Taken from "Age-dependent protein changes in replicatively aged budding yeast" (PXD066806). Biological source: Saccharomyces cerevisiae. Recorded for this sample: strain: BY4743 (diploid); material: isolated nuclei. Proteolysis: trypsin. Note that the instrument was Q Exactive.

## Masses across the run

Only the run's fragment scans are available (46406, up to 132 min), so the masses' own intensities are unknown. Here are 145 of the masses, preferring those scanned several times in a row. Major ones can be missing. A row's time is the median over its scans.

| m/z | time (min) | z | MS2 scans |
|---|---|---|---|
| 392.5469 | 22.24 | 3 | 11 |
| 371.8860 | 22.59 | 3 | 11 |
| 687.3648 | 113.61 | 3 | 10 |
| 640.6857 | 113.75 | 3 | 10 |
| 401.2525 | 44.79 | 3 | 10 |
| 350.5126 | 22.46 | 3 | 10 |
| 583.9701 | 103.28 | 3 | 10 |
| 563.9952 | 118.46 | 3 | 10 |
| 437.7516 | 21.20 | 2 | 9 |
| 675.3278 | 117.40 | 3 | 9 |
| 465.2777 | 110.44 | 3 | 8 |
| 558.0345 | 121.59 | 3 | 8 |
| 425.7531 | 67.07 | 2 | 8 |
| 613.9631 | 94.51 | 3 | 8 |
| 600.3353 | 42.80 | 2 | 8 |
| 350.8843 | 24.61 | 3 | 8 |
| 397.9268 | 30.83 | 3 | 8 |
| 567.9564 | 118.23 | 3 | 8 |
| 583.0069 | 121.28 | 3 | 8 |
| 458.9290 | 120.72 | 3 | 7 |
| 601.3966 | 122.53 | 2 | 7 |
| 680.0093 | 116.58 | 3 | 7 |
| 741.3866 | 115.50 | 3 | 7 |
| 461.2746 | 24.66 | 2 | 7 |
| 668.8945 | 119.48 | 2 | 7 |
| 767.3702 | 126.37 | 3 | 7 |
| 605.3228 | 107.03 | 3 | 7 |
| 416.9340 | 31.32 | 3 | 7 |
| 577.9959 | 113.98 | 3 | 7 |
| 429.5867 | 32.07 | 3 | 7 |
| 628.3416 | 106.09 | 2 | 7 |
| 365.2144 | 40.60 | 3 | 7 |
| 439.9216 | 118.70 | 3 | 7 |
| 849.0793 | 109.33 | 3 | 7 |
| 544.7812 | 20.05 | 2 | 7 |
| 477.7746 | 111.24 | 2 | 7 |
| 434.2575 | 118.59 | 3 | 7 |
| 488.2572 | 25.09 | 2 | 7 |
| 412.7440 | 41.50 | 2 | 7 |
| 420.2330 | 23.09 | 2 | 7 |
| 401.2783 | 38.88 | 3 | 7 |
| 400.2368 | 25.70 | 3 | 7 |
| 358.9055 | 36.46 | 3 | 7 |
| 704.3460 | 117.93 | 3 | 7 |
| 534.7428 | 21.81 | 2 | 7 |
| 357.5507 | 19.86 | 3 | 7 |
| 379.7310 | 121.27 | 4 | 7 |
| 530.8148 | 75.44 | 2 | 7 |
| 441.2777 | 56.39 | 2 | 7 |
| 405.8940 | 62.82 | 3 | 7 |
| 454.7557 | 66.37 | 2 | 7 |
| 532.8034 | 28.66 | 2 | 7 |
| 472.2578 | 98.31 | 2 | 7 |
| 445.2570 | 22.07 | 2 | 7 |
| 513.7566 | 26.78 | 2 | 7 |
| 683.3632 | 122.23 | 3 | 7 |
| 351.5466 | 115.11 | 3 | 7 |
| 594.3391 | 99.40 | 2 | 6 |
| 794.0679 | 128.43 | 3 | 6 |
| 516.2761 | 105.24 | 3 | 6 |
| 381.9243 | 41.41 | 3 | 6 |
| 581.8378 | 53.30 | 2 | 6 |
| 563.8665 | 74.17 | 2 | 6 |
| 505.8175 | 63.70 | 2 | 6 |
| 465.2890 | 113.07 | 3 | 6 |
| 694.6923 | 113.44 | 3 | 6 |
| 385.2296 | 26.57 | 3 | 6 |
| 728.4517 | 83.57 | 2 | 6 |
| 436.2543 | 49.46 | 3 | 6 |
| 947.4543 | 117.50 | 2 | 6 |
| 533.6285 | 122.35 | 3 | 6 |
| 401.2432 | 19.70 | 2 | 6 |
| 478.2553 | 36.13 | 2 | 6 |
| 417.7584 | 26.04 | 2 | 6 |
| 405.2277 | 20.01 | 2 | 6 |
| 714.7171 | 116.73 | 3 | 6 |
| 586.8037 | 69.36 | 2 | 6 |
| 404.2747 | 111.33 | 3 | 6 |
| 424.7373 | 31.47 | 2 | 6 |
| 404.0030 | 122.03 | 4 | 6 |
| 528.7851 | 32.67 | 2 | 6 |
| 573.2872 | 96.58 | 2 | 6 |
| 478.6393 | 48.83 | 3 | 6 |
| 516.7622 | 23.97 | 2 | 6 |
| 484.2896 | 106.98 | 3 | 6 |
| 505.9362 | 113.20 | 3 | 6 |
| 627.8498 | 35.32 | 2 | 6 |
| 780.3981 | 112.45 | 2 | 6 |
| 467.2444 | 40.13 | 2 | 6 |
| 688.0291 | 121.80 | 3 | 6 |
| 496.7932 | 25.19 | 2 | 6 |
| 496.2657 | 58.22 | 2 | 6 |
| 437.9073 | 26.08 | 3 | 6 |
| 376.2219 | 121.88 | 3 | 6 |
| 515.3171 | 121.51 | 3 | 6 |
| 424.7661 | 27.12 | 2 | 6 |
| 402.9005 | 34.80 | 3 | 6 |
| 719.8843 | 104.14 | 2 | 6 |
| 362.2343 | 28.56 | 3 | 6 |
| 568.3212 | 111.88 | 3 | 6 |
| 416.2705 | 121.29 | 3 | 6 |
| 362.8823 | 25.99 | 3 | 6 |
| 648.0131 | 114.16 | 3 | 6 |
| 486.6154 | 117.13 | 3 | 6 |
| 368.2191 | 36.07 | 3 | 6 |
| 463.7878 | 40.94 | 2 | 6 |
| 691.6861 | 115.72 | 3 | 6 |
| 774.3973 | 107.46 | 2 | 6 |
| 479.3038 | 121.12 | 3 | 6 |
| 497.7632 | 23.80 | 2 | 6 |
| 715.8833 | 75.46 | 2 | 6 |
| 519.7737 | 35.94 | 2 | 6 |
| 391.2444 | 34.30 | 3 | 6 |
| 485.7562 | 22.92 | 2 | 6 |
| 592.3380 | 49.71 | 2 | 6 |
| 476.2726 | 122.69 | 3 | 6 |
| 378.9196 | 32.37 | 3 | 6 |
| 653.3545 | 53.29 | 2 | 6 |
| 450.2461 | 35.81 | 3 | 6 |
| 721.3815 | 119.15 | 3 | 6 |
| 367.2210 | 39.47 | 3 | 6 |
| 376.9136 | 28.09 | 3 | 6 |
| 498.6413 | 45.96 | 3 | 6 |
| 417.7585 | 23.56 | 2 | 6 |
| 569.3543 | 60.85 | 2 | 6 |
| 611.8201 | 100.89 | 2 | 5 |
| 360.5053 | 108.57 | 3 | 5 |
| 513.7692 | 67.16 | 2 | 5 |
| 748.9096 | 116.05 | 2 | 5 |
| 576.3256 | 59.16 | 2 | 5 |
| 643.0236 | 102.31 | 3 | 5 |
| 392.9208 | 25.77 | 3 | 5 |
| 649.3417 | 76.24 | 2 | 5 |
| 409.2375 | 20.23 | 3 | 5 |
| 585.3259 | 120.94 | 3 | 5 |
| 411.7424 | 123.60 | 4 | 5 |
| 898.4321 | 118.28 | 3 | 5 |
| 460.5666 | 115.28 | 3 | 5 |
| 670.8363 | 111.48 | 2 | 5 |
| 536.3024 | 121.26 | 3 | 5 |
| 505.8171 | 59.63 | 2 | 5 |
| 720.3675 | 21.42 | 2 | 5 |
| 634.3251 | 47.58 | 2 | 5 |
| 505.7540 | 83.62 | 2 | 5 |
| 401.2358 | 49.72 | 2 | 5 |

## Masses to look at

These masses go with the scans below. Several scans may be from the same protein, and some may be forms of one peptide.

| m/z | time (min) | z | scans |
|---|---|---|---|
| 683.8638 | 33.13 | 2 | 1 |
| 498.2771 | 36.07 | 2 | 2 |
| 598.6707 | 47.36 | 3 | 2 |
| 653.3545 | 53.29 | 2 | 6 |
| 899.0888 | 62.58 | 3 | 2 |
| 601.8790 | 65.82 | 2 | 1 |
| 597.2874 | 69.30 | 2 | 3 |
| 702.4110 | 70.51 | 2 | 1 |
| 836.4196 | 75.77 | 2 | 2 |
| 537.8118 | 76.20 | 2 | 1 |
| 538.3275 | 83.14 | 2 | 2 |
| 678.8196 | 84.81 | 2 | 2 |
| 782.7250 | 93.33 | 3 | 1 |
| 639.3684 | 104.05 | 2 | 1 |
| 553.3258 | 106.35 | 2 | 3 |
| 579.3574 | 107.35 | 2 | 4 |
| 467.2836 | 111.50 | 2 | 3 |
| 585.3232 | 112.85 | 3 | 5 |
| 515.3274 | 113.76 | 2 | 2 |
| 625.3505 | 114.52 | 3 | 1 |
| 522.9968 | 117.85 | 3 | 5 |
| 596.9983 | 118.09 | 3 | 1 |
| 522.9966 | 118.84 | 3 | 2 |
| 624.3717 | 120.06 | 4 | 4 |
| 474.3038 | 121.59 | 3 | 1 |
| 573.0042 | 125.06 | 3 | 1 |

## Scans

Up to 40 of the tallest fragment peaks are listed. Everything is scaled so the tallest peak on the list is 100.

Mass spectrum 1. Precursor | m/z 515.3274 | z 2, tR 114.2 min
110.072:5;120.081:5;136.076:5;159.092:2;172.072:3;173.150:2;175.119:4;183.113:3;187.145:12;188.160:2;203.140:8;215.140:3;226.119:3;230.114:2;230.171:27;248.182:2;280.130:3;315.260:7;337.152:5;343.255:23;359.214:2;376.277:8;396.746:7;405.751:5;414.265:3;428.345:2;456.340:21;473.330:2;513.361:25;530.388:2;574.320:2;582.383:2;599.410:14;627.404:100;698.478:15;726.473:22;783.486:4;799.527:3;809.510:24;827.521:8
Fragment ions: y2 +IA (203.14); y6 (574.32); b1 +[TMT6plex]-L (343.26); b2 +L (456.34); b3 +G (513.36); b4 +N (627.40); b5 +V (726.47); b6 +T (827.52); b6-H2O (809.51); a1 (315.26); a2 (428.35); a4 (599.41); a5 (698.48); a6 (799.53); internal GN (172.07); internal TI-CO (187.15); internal TI (215.14); cleaved tag (230.17)
Rank 1: [TMT6plex]-LLGNVTIA [0.99]
Protein: Histone H2A.1 (HTA1, P04911) (or a close relative)

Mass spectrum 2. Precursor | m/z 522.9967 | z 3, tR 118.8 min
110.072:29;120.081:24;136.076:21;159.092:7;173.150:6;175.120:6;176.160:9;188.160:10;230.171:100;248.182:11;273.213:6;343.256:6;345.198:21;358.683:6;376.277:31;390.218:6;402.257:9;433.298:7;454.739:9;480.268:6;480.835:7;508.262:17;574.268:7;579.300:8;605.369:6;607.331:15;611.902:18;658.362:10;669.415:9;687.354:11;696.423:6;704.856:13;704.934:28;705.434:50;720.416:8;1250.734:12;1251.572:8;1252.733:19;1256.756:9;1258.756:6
Fragment ions: y1 +K[TMT6plex] (376.28); y4^2+ +LNK[TMT6plex] (480.84); y6^2+ +YV (611.90); b1 +[TMT6plex]-D (345.20); b2 +Y (508.26); b3 +V (607.33); b4 +L (720.42); a2 (480.27); immonium Y (136.08); cleaved tag (230.17)
Rank 1: [TMT6plex]-DYVLNK[TMT6plex]K[TMT6plex] [0.99]
Protein: Fructose-bisphosphate aldolase (FBA1, P14540)

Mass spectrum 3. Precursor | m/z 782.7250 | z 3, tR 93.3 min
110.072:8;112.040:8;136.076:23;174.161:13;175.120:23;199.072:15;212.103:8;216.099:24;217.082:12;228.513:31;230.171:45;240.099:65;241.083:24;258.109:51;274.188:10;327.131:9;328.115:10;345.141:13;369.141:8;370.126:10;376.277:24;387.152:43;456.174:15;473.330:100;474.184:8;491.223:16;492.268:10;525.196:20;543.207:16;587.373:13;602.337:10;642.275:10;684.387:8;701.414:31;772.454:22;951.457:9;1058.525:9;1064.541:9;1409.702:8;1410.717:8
Fragment ions: y1 +K[TMT6plex] (376.28); y2 +P (473.33); y3 +N (587.37); y4 +N (701.41); y5 +A (772.45); b2 +[Acetyl]-SQ (258.11); b3 +E (387.15); b4 +S (474.18); y4-NH3 (684.39); b2-H2O (240.10); b2-NH3 (241.08); b3-H2O (369.14); b3-NH3 (370.13); b4-H2O (456.17); b5-H2O (543.21); b6-H2O (642.28); internal ES-H2O (199.07); internal NP (212.10); internal SQ (216.10); internal ES (217.08); internal QES-H2O (327.13); internal QES (345.14); cleaved tag (230.17)
Rank 1: [Acetyl]-SQESSVLSESQEQLANNPK[TMT6plex] [0.90]
Protein: Ino eighty subunit 4 (IES4, Q08561)

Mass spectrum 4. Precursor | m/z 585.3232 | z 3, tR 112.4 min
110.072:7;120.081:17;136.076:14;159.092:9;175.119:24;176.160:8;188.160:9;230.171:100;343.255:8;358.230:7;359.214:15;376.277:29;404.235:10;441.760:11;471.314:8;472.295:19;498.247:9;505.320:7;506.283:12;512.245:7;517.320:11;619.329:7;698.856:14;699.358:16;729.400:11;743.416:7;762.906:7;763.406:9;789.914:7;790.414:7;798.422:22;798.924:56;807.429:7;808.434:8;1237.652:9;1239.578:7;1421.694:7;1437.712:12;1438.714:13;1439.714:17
Fragment ions: y1 +K[TMT6plex] (376.28); y9 (1237.65); y9^2+ (619.33); b2 +[TMT6plex]-SS (404.24); b3 +L (517.32); immonium Y (136.08); cleaved tag (230.17)
Rank 1: [TMT6plex]-SSLAYDPVNMAK[TMT6plex] [0.30]
Protein: Cell division cycle-related protein (CDC16, A6ZZU2), if the peptide is right

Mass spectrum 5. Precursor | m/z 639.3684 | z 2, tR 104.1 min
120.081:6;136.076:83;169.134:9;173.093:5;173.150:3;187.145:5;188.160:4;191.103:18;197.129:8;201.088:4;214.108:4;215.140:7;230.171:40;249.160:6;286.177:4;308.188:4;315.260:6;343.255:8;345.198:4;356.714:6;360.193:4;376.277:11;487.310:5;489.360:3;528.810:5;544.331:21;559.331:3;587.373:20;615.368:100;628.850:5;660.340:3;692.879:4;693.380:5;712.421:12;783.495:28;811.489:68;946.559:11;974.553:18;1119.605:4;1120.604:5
Fragment ions: y2 +TA (191.10); b1 +[TMT6plex]-I (343.26); b3 +GS (487.31); b4 +G (544.33); b5 +A (615.37); b6 +P (712.42); b7 +V (811.49); b8 +Y (974.55); y2-H2O (173.09); y3-H2O (286.18); a1 (315.26); a5 (587.37); a7 (783.50); a8 (946.56); internal PV-CO (169.13); internal LT-CO (187.15); internal PV (197.13); internal LT (215.14); internal PVY (360.19); immonium Y (136.08); cleaved tag (230.17)
Rank 1: [TMT6plex]-IGSGAPVYLTA [0.99]
Protein: Histone H2A.1 (HTA1, P04911) (or a close relative)

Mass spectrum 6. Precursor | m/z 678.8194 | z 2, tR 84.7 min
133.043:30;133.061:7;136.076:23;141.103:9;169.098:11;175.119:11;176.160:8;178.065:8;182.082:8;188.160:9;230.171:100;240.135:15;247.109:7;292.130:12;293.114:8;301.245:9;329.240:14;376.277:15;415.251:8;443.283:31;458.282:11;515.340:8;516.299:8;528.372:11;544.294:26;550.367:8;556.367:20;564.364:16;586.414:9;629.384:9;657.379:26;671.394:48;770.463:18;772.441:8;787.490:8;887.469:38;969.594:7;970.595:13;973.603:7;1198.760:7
Fragment ions: y1 +Y (182.08); b1 +[TMT6plex]-V (329.24); b2 +N (443.28); b3 +L (556.37); b4 +D (671.39); b5 +T (772.44); b6 +D (887.47); y2-H2O (292.13); y2-NH3 (293.11); a1 (301.25); a3 (528.37); immonium C(cam) (133.04); immonium Y (136.08); cleaved tag (230.17)
Rank 1: [TMT6plex]-VNLDTDC[Carbamidomethyl]QY [0.99]
Protein: Fructose-bisphosphate aldolase (FBA1, P14540)

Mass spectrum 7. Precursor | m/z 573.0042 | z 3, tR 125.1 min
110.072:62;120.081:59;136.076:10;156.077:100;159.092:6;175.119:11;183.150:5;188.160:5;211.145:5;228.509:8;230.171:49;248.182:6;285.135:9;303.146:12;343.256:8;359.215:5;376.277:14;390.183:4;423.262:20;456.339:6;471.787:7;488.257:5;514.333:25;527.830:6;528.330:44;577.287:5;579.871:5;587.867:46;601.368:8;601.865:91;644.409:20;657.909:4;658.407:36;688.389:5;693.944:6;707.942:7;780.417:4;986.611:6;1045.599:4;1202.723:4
Fragment ions: y1 +H (156.08); y2 +F (303.15); b1 +[TMT6plex]-E (359.22); b2 +E (488.26); b3^2+ +K[TMT6plex] (423.26); b4^2+ +P (471.79); b5^2+ +L (528.33); b6 +F (1202.72); b6^2+ (601.87); b7^2+ +L (658.41); b8^2+ +V (707.94); y2-H2O (285.14); internal PL-CO (183.15); internal PL (211.15); immonium H (110.07); immonium F (120.08); cleaved tag (230.17)
Rank 1: [TMT6plex]-EEK[TMT6plex]PLFLVFH [0.99]
Protein: Fructose-bisphosphate aldolase (FBA1, P14540)

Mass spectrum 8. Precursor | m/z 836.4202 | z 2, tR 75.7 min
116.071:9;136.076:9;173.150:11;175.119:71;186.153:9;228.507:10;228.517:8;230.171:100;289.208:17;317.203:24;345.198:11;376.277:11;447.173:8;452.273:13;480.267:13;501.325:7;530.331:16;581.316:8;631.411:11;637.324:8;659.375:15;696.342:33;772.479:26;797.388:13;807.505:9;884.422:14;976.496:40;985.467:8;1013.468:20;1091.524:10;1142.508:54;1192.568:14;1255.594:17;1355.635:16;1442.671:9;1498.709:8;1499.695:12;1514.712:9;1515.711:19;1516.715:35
Fragment ions: y1 +R (175.12); y4 +IIE (530.33); y5 +E (659.38); y8 +TSE (976.50); y9 +D (1091.52); y10 +T (1192.57); y11 +Y (1355.64); b1 +[TMT6plex]-S (317.20); b2 +Y (480.27); b3 +T (581.32); b4 +D (696.34); b5 +T (797.39); b6 +S (884.42); b7 +E (1013.47); b8 +E (1142.51); b9 +I (1255.59); a1 (289.21); a2 (452.27); a7 (985.47); internal TSEE (447.17); immonium Y (136.08); cleaved tag (230.17)
Rank 1: [TMT6plex]-SYTDTSEEIIER [0.99]
Protein: Myo-inositol transporter 1 (ITR1, P30605)

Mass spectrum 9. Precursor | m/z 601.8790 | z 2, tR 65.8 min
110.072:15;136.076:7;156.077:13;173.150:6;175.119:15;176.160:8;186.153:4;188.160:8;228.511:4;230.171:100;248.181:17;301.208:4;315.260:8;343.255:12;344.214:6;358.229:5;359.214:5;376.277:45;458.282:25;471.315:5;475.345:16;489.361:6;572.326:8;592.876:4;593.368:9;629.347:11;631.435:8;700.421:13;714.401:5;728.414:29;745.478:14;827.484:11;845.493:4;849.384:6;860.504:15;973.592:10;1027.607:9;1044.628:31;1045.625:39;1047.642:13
Fragment ions: y1 +K[TMT6plex] (376.28); y2 +V (475.35); y4 +GV (631.44); y5 +N (745.48); y6 +D (860.50); b1 +[TMT6plex]-I (343.26); b2 +D (458.28); b3 +N (572.33); b4 +G (629.35); b5 +V (728.41); b6 +V (827.48); a1 (315.26); a5 (700.42); prec-H2O^2+ (592.88); prec-NH3^2+ (593.37); cleaved tag (230.17)
Rank 1: [TMT6plex]-IDNGVVK[TMT6plex] [0.99]
Protein: Fructose-bisphosphate aldolase (FBA1, P14540)

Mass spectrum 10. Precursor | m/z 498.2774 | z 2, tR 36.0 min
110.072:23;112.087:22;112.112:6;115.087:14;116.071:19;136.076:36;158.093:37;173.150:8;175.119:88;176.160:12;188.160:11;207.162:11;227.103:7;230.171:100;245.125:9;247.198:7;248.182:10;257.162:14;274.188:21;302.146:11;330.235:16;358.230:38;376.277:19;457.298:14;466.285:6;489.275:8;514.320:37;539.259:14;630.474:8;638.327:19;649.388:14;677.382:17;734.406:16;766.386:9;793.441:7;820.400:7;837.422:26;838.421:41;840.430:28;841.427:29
Fragment ions: y1 +R (175.12); y5 (539.26); y6 +V (638.33); b1 +[TMT6plex]-Q (358.23); b2 +V (457.30); b3 +G (514.32); b4 +Y (677.38); b5 +G (734.41); y1-NH3 (158.09); y2-NH3 (245.13); y3-NH3 (302.15); a1 (330.24); a4 (649.39); prec-H2O^2+ (489.28); immonium R-NH3 (112.09); immonium Y (136.08); cleaved tag (230.17)
Rank 1: [TMT6plex]-QVGYGSR [0.99]
Protein: Large ribosomal subunit protein uL3m (MRPL9, P31334)

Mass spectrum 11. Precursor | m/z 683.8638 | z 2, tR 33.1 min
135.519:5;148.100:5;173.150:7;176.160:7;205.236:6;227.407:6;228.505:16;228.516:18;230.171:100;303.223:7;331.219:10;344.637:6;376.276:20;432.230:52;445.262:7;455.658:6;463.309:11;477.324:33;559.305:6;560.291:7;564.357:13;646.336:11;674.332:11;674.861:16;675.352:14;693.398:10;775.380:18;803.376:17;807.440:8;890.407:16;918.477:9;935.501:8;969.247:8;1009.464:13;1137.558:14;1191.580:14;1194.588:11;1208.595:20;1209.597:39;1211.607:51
Fragment ions: y1 +K[TMT6plex] (376.28); y2 +S (463.31); y3 +T (564.36); y4 +E (693.40); y5 +N (807.44); y6 +Q (935.50); b2 +[TMT6plex]-SD (432.23); b3 +Q (560.29); b4 +N (674.33); b5 +E (803.38); y6-NH3 (918.48); a4 (646.34); a5 (775.38); prec-H2O^2+ (674.86); prec-NH3^2+ (675.35); cleaved tag (230.17)
Rank 1: [TMT6plex]-SDQNETSK[TMT6plex] [0.90]
Protein: 25S rRNA (adenine(645)-N(1))-methyltransferase (RRP8, P38961)

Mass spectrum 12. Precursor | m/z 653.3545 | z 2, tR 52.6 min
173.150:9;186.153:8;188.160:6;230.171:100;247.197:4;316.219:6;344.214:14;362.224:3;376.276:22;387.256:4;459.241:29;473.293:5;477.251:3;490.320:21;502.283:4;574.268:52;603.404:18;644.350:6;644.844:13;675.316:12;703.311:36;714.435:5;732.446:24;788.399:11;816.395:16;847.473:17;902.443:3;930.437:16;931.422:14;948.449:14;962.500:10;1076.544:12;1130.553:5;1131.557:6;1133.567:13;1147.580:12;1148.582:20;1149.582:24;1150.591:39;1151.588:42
Fragment ions: y1 +K[TMT6plex] (376.28); y2 +N (490.32); y3 +L (603.40); y4 +E (732.45); y5 +D (847.47); y6 +D (962.50); b1 +[TMT6plex]-N (344.21); b2 +D (459.24); b3 +D (574.27); b4 +E (703.31); b5 +L (816.40); b6 +N (930.44); y2-NH3 (473.29); y4-H2O (714.44); a1 (316.22); a4 (675.32); a5 (788.40); a6 (902.44); prec-H2O^2+ (644.35); prec-NH3^2+ (644.84); cleaved tag (230.17)
Rank 1: [TMT6plex]-NDDELNK[TMT6plex] [0.99]
Protein: Histone H2A.1 (HTA1, P04911) (or a close relative)

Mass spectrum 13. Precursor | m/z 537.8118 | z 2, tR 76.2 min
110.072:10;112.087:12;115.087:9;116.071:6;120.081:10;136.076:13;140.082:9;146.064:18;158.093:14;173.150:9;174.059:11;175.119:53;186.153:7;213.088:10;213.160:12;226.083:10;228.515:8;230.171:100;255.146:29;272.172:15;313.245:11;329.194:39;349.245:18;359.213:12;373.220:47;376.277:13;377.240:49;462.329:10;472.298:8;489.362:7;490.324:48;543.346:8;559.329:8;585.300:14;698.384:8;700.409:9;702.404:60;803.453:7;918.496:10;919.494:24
Fragment ions: y1 +R (175.12); y2 +P (272.17); y3 +T (373.22); y5 +PD (585.30); y6 +L (698.38); b1 +[TMT6plex]-F (377.24); b2 +L (490.32); b4 +PD (702.40); b5 +T (803.45); y1-NH3 (158.09); y2-NH3 (255.15); a1 (349.25); a2 (462.33); internal PD (213.09); immonium R-NH3 (112.09); immonium F (120.08); cleaved tag (230.17)
Rank 1: [TMT6plex]-FLPDTPR [0.98]
Protein: Myo-inositol transporter 1 (ITR1, P30605) (or a close relative)

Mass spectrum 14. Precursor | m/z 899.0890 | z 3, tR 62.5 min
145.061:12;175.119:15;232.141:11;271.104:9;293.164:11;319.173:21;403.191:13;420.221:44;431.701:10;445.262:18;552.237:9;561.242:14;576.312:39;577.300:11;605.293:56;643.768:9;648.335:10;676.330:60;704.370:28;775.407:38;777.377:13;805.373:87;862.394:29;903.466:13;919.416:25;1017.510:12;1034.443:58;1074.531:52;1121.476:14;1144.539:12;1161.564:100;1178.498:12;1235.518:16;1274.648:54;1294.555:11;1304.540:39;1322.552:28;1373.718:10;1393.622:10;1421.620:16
Fragment ions: y9 (1034.44); y10 +S (1121.48); y10^2+ (561.24); y11 +G (1178.50); y12 +G (1235.52); y10-H2O^2+ (552.24)
Rank 1: [TMT6plex]-ASHGTSIM[Oxidation]HRHGGSYGQNQDPGR [0.55]
Protein: Large ribosomal subunit protein uL3m (MRPL9, P31334), if the peptide is right

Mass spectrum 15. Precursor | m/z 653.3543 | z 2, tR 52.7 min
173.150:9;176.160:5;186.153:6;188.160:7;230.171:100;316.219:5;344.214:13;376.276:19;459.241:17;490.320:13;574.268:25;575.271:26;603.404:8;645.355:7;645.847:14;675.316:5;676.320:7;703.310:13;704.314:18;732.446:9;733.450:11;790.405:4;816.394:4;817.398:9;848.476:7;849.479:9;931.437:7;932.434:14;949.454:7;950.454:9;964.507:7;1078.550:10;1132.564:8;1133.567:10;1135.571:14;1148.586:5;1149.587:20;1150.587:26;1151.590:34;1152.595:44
Same precursor as scan 12 and at about the same time. Recurring here: that scan's b2, b3, b4, b5, y1, y2, y3 and y4.
Fragment ions: y1 +K[TMT6plex] (376.28); y2 +N (490.32); y3 +L (603.40); y4 +E (732.45); b1 +[TMT6plex]-N (344.21); b2 +D (459.24); b3 +D (574.27); b4 +E (703.31); b5 +L (816.39); a1 (316.22); a4 (675.32); cleaved tag (230.17)
Rank 1: [TMT6plex]-NDDELNK[TMT6plex] [0.99]
Protein: Histone H2A.1 (HTA1, P04911) (or a close relative)

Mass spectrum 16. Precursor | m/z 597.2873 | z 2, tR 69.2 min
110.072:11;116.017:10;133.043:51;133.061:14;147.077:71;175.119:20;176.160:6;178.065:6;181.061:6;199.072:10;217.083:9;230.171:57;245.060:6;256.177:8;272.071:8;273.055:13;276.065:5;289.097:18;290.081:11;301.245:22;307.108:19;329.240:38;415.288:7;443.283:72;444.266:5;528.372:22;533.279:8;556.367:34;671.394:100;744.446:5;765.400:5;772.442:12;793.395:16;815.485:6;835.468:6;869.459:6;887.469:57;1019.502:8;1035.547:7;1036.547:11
Relative to scan 6, the neutral mass is about 163.06 Da lighter. Recurring here: that scan's b1, b2, b3, b4, b5 and b6.
Fragment ions: y1 +Q (147.08); y2 +C[Carbamidomethyl] (307.11); b1 +[TMT6plex]-V (329.24); b2 +N (443.28); b3 +L (556.37); b4 +D (671.39); b5 +T (772.44); b6 +D (887.47); y2-H2O (289.10); y2-NH3 (290.08); b6-H2O (869.46); a1 (301.25); a2 (415.29); a3 (528.37); a5 (744.45); internal DT-H2O (199.07); internal DT (217.08); internal DC[Carbamidomethyl] (276.07); immonium C(cam) (133.04); cleaved tag (230.17)
Rank 1: [TMT6plex]-VNLDTDC[Carbamidomethyl]Q [0.99]
Protein: Fructose-bisphosphate aldolase (FBA1, P14540)

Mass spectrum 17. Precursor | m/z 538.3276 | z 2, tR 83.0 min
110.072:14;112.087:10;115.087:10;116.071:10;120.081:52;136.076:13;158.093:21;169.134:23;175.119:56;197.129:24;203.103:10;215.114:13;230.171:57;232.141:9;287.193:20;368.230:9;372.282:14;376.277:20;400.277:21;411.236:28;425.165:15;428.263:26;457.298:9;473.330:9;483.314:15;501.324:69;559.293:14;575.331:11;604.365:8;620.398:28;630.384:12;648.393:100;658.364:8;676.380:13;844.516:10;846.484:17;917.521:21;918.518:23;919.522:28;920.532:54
Fragment ions: y1 +R (175.12); y2 +G (232.14); y4 +PV (428.26); y5 +F (575.33); y6 +T (676.38); b1 +[TMT6plex]-G (287.19); b2 +L (400.28); b3 +T (501.32); b4 +F (648.39); b6 +PV (844.52); y1-NH3 (158.09); y2-NH3 (215.11); y4-NH3 (411.24); y6-H2O (658.36); b3-H2O (483.31); b4-H2O (630.38); a2 (372.28); a3 (473.33); a4 (620.40); internal PV-CO (169.13); internal PV (197.13); immonium R-NH3 (112.09); immonium F (120.08); cleaved tag (230.17)
Rank 1: [TMT6plex]-GLTFPVGR [0.99]
Protein: Histone H2A.1 (HTA1, P04911) (or a close relative)

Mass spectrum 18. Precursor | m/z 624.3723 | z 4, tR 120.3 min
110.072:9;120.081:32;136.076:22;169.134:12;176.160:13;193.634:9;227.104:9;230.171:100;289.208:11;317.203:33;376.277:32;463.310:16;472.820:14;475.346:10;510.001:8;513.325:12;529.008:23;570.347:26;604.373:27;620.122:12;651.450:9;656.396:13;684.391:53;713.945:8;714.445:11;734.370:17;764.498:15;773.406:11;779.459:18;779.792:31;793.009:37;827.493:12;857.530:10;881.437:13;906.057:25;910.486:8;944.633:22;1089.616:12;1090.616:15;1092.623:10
Fragment ions: y1 +K[TMT6plex] (376.28); y4 +PNK[TMT6plex] (944.63); y4^2+ (472.82); y5^2+ +K[TMT6plex] (651.45); y7^2+ +PE (764.50); y7^3+ (510.00); y8^2+ +G (793.01); y8^3+ (529.01); y9^2+ +E (857.53); y10^2+ +P (906.06); y10^3+ (604.37); b1 +[TMT6plex]-S (317.20); b3 +PV (513.33); b4 +G (570.35); b5 +N (684.39); b7 +PE (910.49); a1 (289.21); a5 (656.40); prec-NH3^4+ (620.12); internal PE (227.10); cleaved tag (230.17)
Rank 1: [TMT6plex]-SPVGNPEGPEK[TMT6plex]PNK[TMT6plex]K[TMT6plex] [0.99]
Protein: Fructose-bisphosphate aldolase (FBA1, P14540)

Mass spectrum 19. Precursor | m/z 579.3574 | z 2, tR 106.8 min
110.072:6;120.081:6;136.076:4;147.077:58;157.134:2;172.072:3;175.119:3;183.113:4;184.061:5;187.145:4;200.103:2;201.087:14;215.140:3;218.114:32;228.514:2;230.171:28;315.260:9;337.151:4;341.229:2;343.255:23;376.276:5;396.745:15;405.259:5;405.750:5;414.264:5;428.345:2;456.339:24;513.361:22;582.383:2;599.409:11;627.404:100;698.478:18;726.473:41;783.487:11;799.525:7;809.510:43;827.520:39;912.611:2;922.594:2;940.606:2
Against scan 1, this peptide measures about 128.06 Da heavier. Shared peaks include that scan's b1, b2, b3, b4, b5 and b6.
Fragment ions: y1 +Q (147.08); y2 +A (218.11); b1 +[TMT6plex]-L (343.26); b2 +L (456.34); b3 +G (513.36); b4 +N (627.40); b5 +V (726.47); b6 +T (827.52); b7 +I (940.61); y2-H2O (200.10); y2-NH3 (201.09); b6-H2O (809.51); b7-H2O (922.59); a1 (315.26); a2 (428.35); a4 (599.41); a5 (698.48); a6 (799.53); a7 (912.61); internal GN (172.07); internal TI-CO (187.15); internal TI (215.14); cleaved tag (230.17)
Rank 1: [TMT6plex]-LLGNVTIAQ [0.99]
Protein: Histone H2A.1 (HTA1, P04911) (or a close relative)

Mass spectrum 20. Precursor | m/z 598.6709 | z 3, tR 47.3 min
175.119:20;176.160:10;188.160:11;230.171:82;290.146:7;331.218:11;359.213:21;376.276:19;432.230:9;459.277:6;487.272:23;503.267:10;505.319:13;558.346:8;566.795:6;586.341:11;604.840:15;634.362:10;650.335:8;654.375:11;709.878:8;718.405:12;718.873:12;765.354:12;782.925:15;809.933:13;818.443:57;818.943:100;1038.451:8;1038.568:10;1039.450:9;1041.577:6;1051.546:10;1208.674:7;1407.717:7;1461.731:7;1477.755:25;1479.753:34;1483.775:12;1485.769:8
Fragment ions: y1 +K[TMT6plex] (376.28); y2 +E (505.32); y3 +E (634.36); y6 +GC[Carbamidomethyl]K[TMT6plex] (1208.67); y6^2+ (604.84); y7^2+ +V (654.38); y8^2+ +Q (718.41); b1 +[TMT6plex]-E (359.21); b2 +Q (487.27); b3 +V (586.34); b8^2+ (709.88); a1 (331.22); a2 (459.28); a3 (558.35); cleaved tag (230.17)
Rank 1: [TMT6plex]-EQVGC[Carbamidomethyl]K[TMT6plex]EEK[TMT6plex] [0.99]
Protein: Fructose-bisphosphate aldolase (FBA1, P14540)

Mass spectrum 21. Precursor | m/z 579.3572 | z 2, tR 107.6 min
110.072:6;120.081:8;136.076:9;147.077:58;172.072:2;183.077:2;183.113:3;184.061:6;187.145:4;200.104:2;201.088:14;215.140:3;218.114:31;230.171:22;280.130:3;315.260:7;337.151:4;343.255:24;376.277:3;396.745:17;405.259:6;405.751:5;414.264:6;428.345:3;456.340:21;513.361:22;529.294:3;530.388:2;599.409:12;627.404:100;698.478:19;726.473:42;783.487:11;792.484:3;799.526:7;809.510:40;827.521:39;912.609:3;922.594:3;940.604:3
The same precursor as scan 19. The peaks in common include that scan's b2, b3, b4, b5, b6, b7, y1 and y2.
Fragment ions: y1 +Q (147.08); y2 +A (218.11); b1 +[TMT6plex]-L (343.26); b2 +L (456.34); b3 +G (513.36); b4 +N (627.40); b5 +V (726.47); b6 +T (827.52); b7 +I (940.60); y2-H2O (200.10); y2-NH3 (201.09); b6-H2O (809.51); b7-H2O (922.59); a1 (315.26); a2 (428.35); a4 (599.41); a5 (698.48); a6 (799.53); a7 (912.61); internal GN (172.07); internal TI-CO (187.15); internal TI (215.14); cleaved tag (230.17)
Rank 1: [TMT6plex]-LLGNVTIAQ [0.99]
Protein: Histone H2A.1 (HTA1, P04911) (or a close relative)

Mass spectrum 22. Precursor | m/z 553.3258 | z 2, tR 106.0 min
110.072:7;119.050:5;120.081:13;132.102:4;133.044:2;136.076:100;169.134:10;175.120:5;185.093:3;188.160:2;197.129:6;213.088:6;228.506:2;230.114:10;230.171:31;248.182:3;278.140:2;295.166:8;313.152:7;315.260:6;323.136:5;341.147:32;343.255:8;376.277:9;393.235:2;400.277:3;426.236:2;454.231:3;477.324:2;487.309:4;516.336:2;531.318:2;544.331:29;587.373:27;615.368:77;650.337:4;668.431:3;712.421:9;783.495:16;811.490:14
Relative to scan 5, this peptide measures about 172.09 Da lighter. The peaks in common include scan 5's b1, b3, b4, b5, b6 and b7.
Fragment ions: y1 +L (132.10); y2 +Y (295.17); b1 +[TMT6plex]-I (343.26); b2 +G (400.28); b3 +S (487.31); b4 +G (544.33); b5 +A (615.37); b6 +P (712.42); b7 +V (811.49); a1 (315.26); a4 (516.34); a5 (587.37); a7 (783.50); internal PV-CO (169.13); internal PV (197.13); internal SGAP (313.15); immonium Y (136.08); cleaved tag (230.17)
Rank 1: [TMT6plex]-IGSGAPVYL [0.99]
Protein: Histone H2A.1 (HTA1, P04911) (or a close relative)

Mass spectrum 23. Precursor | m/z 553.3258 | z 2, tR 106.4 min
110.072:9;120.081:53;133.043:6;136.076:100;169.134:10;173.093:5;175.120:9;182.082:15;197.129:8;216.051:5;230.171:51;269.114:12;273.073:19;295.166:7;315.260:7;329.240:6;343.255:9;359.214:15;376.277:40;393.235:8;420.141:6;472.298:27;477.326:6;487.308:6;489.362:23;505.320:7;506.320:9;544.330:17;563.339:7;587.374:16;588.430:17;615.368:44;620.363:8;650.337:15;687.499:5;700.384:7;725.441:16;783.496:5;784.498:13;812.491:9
The same precursor as scan 22 and at about the same time. Shared peaks include that scan's b1, b3, b4, b5 and y2.
Fragment ions: y2 +YL (295.17); b1 +[TMT6plex]-I (343.26); b3 +GS (487.31); b4 +G (544.33); b5 +A (615.37); a1 (315.26); a5 (587.37); immonium Y (136.08); cleaved tag (230.17)
Rank 1: [TMT6plex]-IGSGAPVYL [0.98]
Protein: Histone H2A.1 (HTA1, P04911) (or a close relative)

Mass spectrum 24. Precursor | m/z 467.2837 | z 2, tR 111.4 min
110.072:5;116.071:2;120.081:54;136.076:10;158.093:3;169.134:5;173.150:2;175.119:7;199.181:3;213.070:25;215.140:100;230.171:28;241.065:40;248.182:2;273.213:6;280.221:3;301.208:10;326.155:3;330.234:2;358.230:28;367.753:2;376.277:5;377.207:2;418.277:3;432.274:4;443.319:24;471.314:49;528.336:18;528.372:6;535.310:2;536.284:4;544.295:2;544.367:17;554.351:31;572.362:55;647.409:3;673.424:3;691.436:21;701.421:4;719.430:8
Fragment ions: y2 +PV (215.14); b1 +[TMT6plex]-A (301.21); b2 +G (358.23); b3 +L (471.31); b4 +T (572.36); b5 +F (719.43); b4-H2O (554.35); b5-H2O (701.42); a1 (273.21); a2 (330.23); a3 (443.32); a4 (544.37); a5 (691.44); immonium F (120.08); cleaved tag (230.17)
Rank 1: [TMT6plex]-AGLTFPV [0.95]
Protein: Histone H2A.1 (HTA1, P04911) (or a close relative)

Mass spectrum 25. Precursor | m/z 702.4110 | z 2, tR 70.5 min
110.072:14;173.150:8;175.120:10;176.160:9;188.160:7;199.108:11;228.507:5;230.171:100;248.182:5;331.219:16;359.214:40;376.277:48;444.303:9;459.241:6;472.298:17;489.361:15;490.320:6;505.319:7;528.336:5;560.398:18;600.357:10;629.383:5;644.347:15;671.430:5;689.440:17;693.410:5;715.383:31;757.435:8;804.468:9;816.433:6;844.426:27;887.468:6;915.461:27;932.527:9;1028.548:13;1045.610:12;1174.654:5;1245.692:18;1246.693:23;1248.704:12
Fragment ions: y1 +K[TMT6plex] (376.28); y2 +I (489.36); y3 +A (560.40); y4 +E (689.44); y5 +D (804.47); y6 +Q (932.53); y7 +L (1045.61); b1 +[TMT6plex]-E (359.21); b2 +L (472.30); b3 +Q (600.36); b4 +D (715.38); b5 +E (844.43); b6 +A (915.46); b7 +I (1028.55); y4-H2O (671.43); a1 (331.22); a2 (444.30); a5 (816.43); a6 (887.47); prec-H2O^2+ (693.41); cleaved tag (230.17)
Rank 1: [TMT6plex]-ELQDEAIK[TMT6plex] [0.99]
Protein: Clathrin light chain (CLC1, P17891)

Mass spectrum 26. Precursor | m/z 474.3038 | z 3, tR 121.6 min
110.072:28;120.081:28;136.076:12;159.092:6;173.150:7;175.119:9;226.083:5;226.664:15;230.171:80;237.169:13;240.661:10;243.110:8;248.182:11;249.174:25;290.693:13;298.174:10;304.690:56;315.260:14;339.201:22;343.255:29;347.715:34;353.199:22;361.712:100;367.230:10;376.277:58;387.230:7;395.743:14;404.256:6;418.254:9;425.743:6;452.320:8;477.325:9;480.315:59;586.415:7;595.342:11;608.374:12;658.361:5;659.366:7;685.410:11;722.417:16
Fragment ions: y1 +K[TMT6plex] (376.28); y2^2+ +P (237.17); y3 +L (586.42); b1 +[TMT6plex]-I (343.26); b2 +H (480.32); b2^2+ (240.66); b3 +Q (608.37); b3^2+ (304.69); b4 +N (722.42); b4^2+ (361.71); b5^2+ +L (418.25); b4-NH3^2+ (353.20); a1 (315.26); a2 (452.32); internal QN (243.11); immonium H (110.07); cleaved tag (230.17)
Rank 1: [TMT6plex]-IHQNLLPK[TMT6plex] [0.99]
Protein: Histone H2A.1 (HTA1, P04911) (or a close relative)

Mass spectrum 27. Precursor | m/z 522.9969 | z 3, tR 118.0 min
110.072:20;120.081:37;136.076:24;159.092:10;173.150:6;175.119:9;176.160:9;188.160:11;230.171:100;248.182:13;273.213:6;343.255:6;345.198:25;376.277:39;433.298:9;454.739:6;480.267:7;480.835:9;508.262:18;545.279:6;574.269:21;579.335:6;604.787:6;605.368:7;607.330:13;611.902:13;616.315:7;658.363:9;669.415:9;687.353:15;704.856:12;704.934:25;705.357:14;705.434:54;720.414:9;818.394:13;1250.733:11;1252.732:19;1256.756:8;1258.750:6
Same precursor as scan 2. Recurring here: scan 2's b1, b2, b3, b4, y1, y4^2+ and y6^2+.
Fragment ions: y1 +K[TMT6plex] (376.28); y4^2+ +LNK[TMT6plex] (480.84); y6^2+ +YV (611.90); b1 +[TMT6plex]-D (345.20); b2 +Y (508.26); b3 +V (607.33); b4 +L (720.41); a2 (480.27); a3 (579.34); immonium Y (136.08); cleaved tag (230.17)
Rank 1: [TMT6plex]-DYVLNK[TMT6plex]K[TMT6plex] [0.99]
Protein: Fructose-bisphosphate aldolase (FBA1, P14540)

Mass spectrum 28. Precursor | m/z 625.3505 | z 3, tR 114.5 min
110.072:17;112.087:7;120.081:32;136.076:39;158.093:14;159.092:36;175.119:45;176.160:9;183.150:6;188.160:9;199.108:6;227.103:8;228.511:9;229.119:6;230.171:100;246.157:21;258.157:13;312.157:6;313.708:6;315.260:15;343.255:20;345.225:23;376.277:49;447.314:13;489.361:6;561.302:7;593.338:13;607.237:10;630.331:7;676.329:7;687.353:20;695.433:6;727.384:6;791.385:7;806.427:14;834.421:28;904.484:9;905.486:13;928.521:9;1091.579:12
Fragment ions: -
Rank 1: unidentified

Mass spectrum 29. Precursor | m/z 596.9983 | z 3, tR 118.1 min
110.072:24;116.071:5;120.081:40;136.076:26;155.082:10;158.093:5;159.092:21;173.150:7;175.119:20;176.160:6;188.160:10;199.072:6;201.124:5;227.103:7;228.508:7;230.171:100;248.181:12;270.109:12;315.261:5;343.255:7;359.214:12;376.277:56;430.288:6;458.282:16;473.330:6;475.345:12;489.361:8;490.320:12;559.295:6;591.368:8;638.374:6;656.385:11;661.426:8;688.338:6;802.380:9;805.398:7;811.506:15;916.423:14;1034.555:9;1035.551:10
Fragment ions: y1 +K[TMT6plex] (376.28); y2 +V (475.35); y3 +W (661.43); b3 +[TMT6plex]-VDD (559.30); b4 +E (688.34); b5 +N (802.38); b6 +N (916.42); immonium W (159.09); cleaved tag (230.17)
Rank 1: [TMT6plex]-VDDENNVIWVK[TMT6plex] [0.95]
Protein: Large ribosomal subunit protein uL3m (MRPL9, P31334)

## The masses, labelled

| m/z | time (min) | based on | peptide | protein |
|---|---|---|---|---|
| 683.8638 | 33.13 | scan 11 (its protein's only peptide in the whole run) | [TMT6plex]-SDQNETSK[TMT6plex] | RRP8 (rests on one peptide) |
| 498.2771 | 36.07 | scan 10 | [TMT6plex]-QVGYGSR | MRPL9 |
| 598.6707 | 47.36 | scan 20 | [TMT6plex]-EQVGC[Carbamidomethyl]K[TMT6plex]EEK[TMT6plex] | FBA1 |
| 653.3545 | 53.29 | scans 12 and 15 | [TMT6plex]-NDDELNK[TMT6plex] | HTA1 (or a close relative) |
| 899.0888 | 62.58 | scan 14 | [TMT6plex]-ASHGTSIM[Oxidation]HRHGGSYGQNQDPGR (uncertain) | MRPL9, if the peptide is right |
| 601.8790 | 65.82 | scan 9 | [TMT6plex]-IDNGVVK[TMT6plex] | FBA1 |
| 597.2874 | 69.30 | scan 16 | [TMT6plex]-VNLDTDC[Carbamidomethyl]Q | FBA1 |
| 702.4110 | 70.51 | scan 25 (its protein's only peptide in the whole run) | [TMT6plex]-ELQDEAIK[TMT6plex] | CLC1 (rests on one peptide) |
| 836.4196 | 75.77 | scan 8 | [TMT6plex]-SYTDTSEEIIER | ITR1 |
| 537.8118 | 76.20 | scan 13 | [TMT6plex]-FLPDTPR | ITR1 (or a close relative) |
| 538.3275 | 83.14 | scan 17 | [TMT6plex]-GLTFPVGR | HTA1 (or a close relative) |
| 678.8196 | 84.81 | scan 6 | [TMT6plex]-VNLDTDC[Carbamidomethyl]QY | FBA1 |
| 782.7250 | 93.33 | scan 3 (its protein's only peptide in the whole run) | [Acetyl]-SQESSVLSESQEQLANNPK[TMT6plex] | IES4 (rests on one peptide) |
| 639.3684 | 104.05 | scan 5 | [TMT6plex]-IGSGAPVYLTA | HTA1 (or a close relative) |
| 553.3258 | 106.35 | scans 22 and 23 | [TMT6plex]-IGSGAPVYL | HTA1 (or a close relative) |
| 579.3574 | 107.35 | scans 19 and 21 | [TMT6plex]-LLGNVTIAQ | HTA1 (or a close relative) |
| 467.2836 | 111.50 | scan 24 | [TMT6plex]-AGLTFPV | HTA1 (or a close relative) |
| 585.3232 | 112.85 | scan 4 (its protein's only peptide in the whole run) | [TMT6plex]-SSLAYDPVNMAK[TMT6plex] (only a guess) | CDC16, if the peptide is right (rests on one peptide) |
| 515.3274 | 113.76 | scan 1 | [TMT6plex]-LLGNVTIA | HTA1 (or a close relative) |
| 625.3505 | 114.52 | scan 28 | not assigned | - |
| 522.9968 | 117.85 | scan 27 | [TMT6plex]-DYVLNK[TMT6plex]K[TMT6plex] | FBA1 |
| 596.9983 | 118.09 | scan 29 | [TMT6plex]-VDDENNVIWVK[TMT6plex] | MRPL9 |
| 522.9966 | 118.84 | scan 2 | [TMT6plex]-DYVLNK[TMT6plex]K[TMT6plex] | FBA1 |
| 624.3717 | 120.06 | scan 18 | [TMT6plex]-SPVGNPEGPEK[TMT6plex]PNK[TMT6plex]K[TMT6plex] | FBA1 |
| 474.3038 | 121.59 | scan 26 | [TMT6plex]-IHQNLLPK[TMT6plex] | HTA1 (or a close relative) |
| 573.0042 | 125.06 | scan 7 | [TMT6plex]-EEK[TMT6plex]PLFLVFH | FBA1 |

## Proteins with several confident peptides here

- Scans 1, 5, 12, 15, 17, 19, 21, 22, 23, 24 and 26: 8 peptides of Histone H2A.1 (HTA1, P04911). These scans cover residues 23-31, 45-55, 91-106 and 113-120 of its 132 residues. Each could also come from a close relative.
- Scans 2, 6, 7, 9, 16, 18, 20 and 27: 7 peptides of Fructose-bisphosphate aldolase (FBA1, P14540). These scans cover residues 250-265, 279-294, 302-308 and 313-327 of its 359 residues.
- Scans 8 and 13: 2 peptides of Myo-inositol transporter 1 (ITR1, P30605). These scans cover residues 265-271 and 289-300 of its 584 residues. 1 of the peptides could also come from a close relative.
- Scans 10 and 29: 2 peptides of Large ribosomal subunit protein uL3m (MRPL9, P31334). These scans cover residues 107-113 and 239-249 of its 269 residues. Scan 14 may belong here too.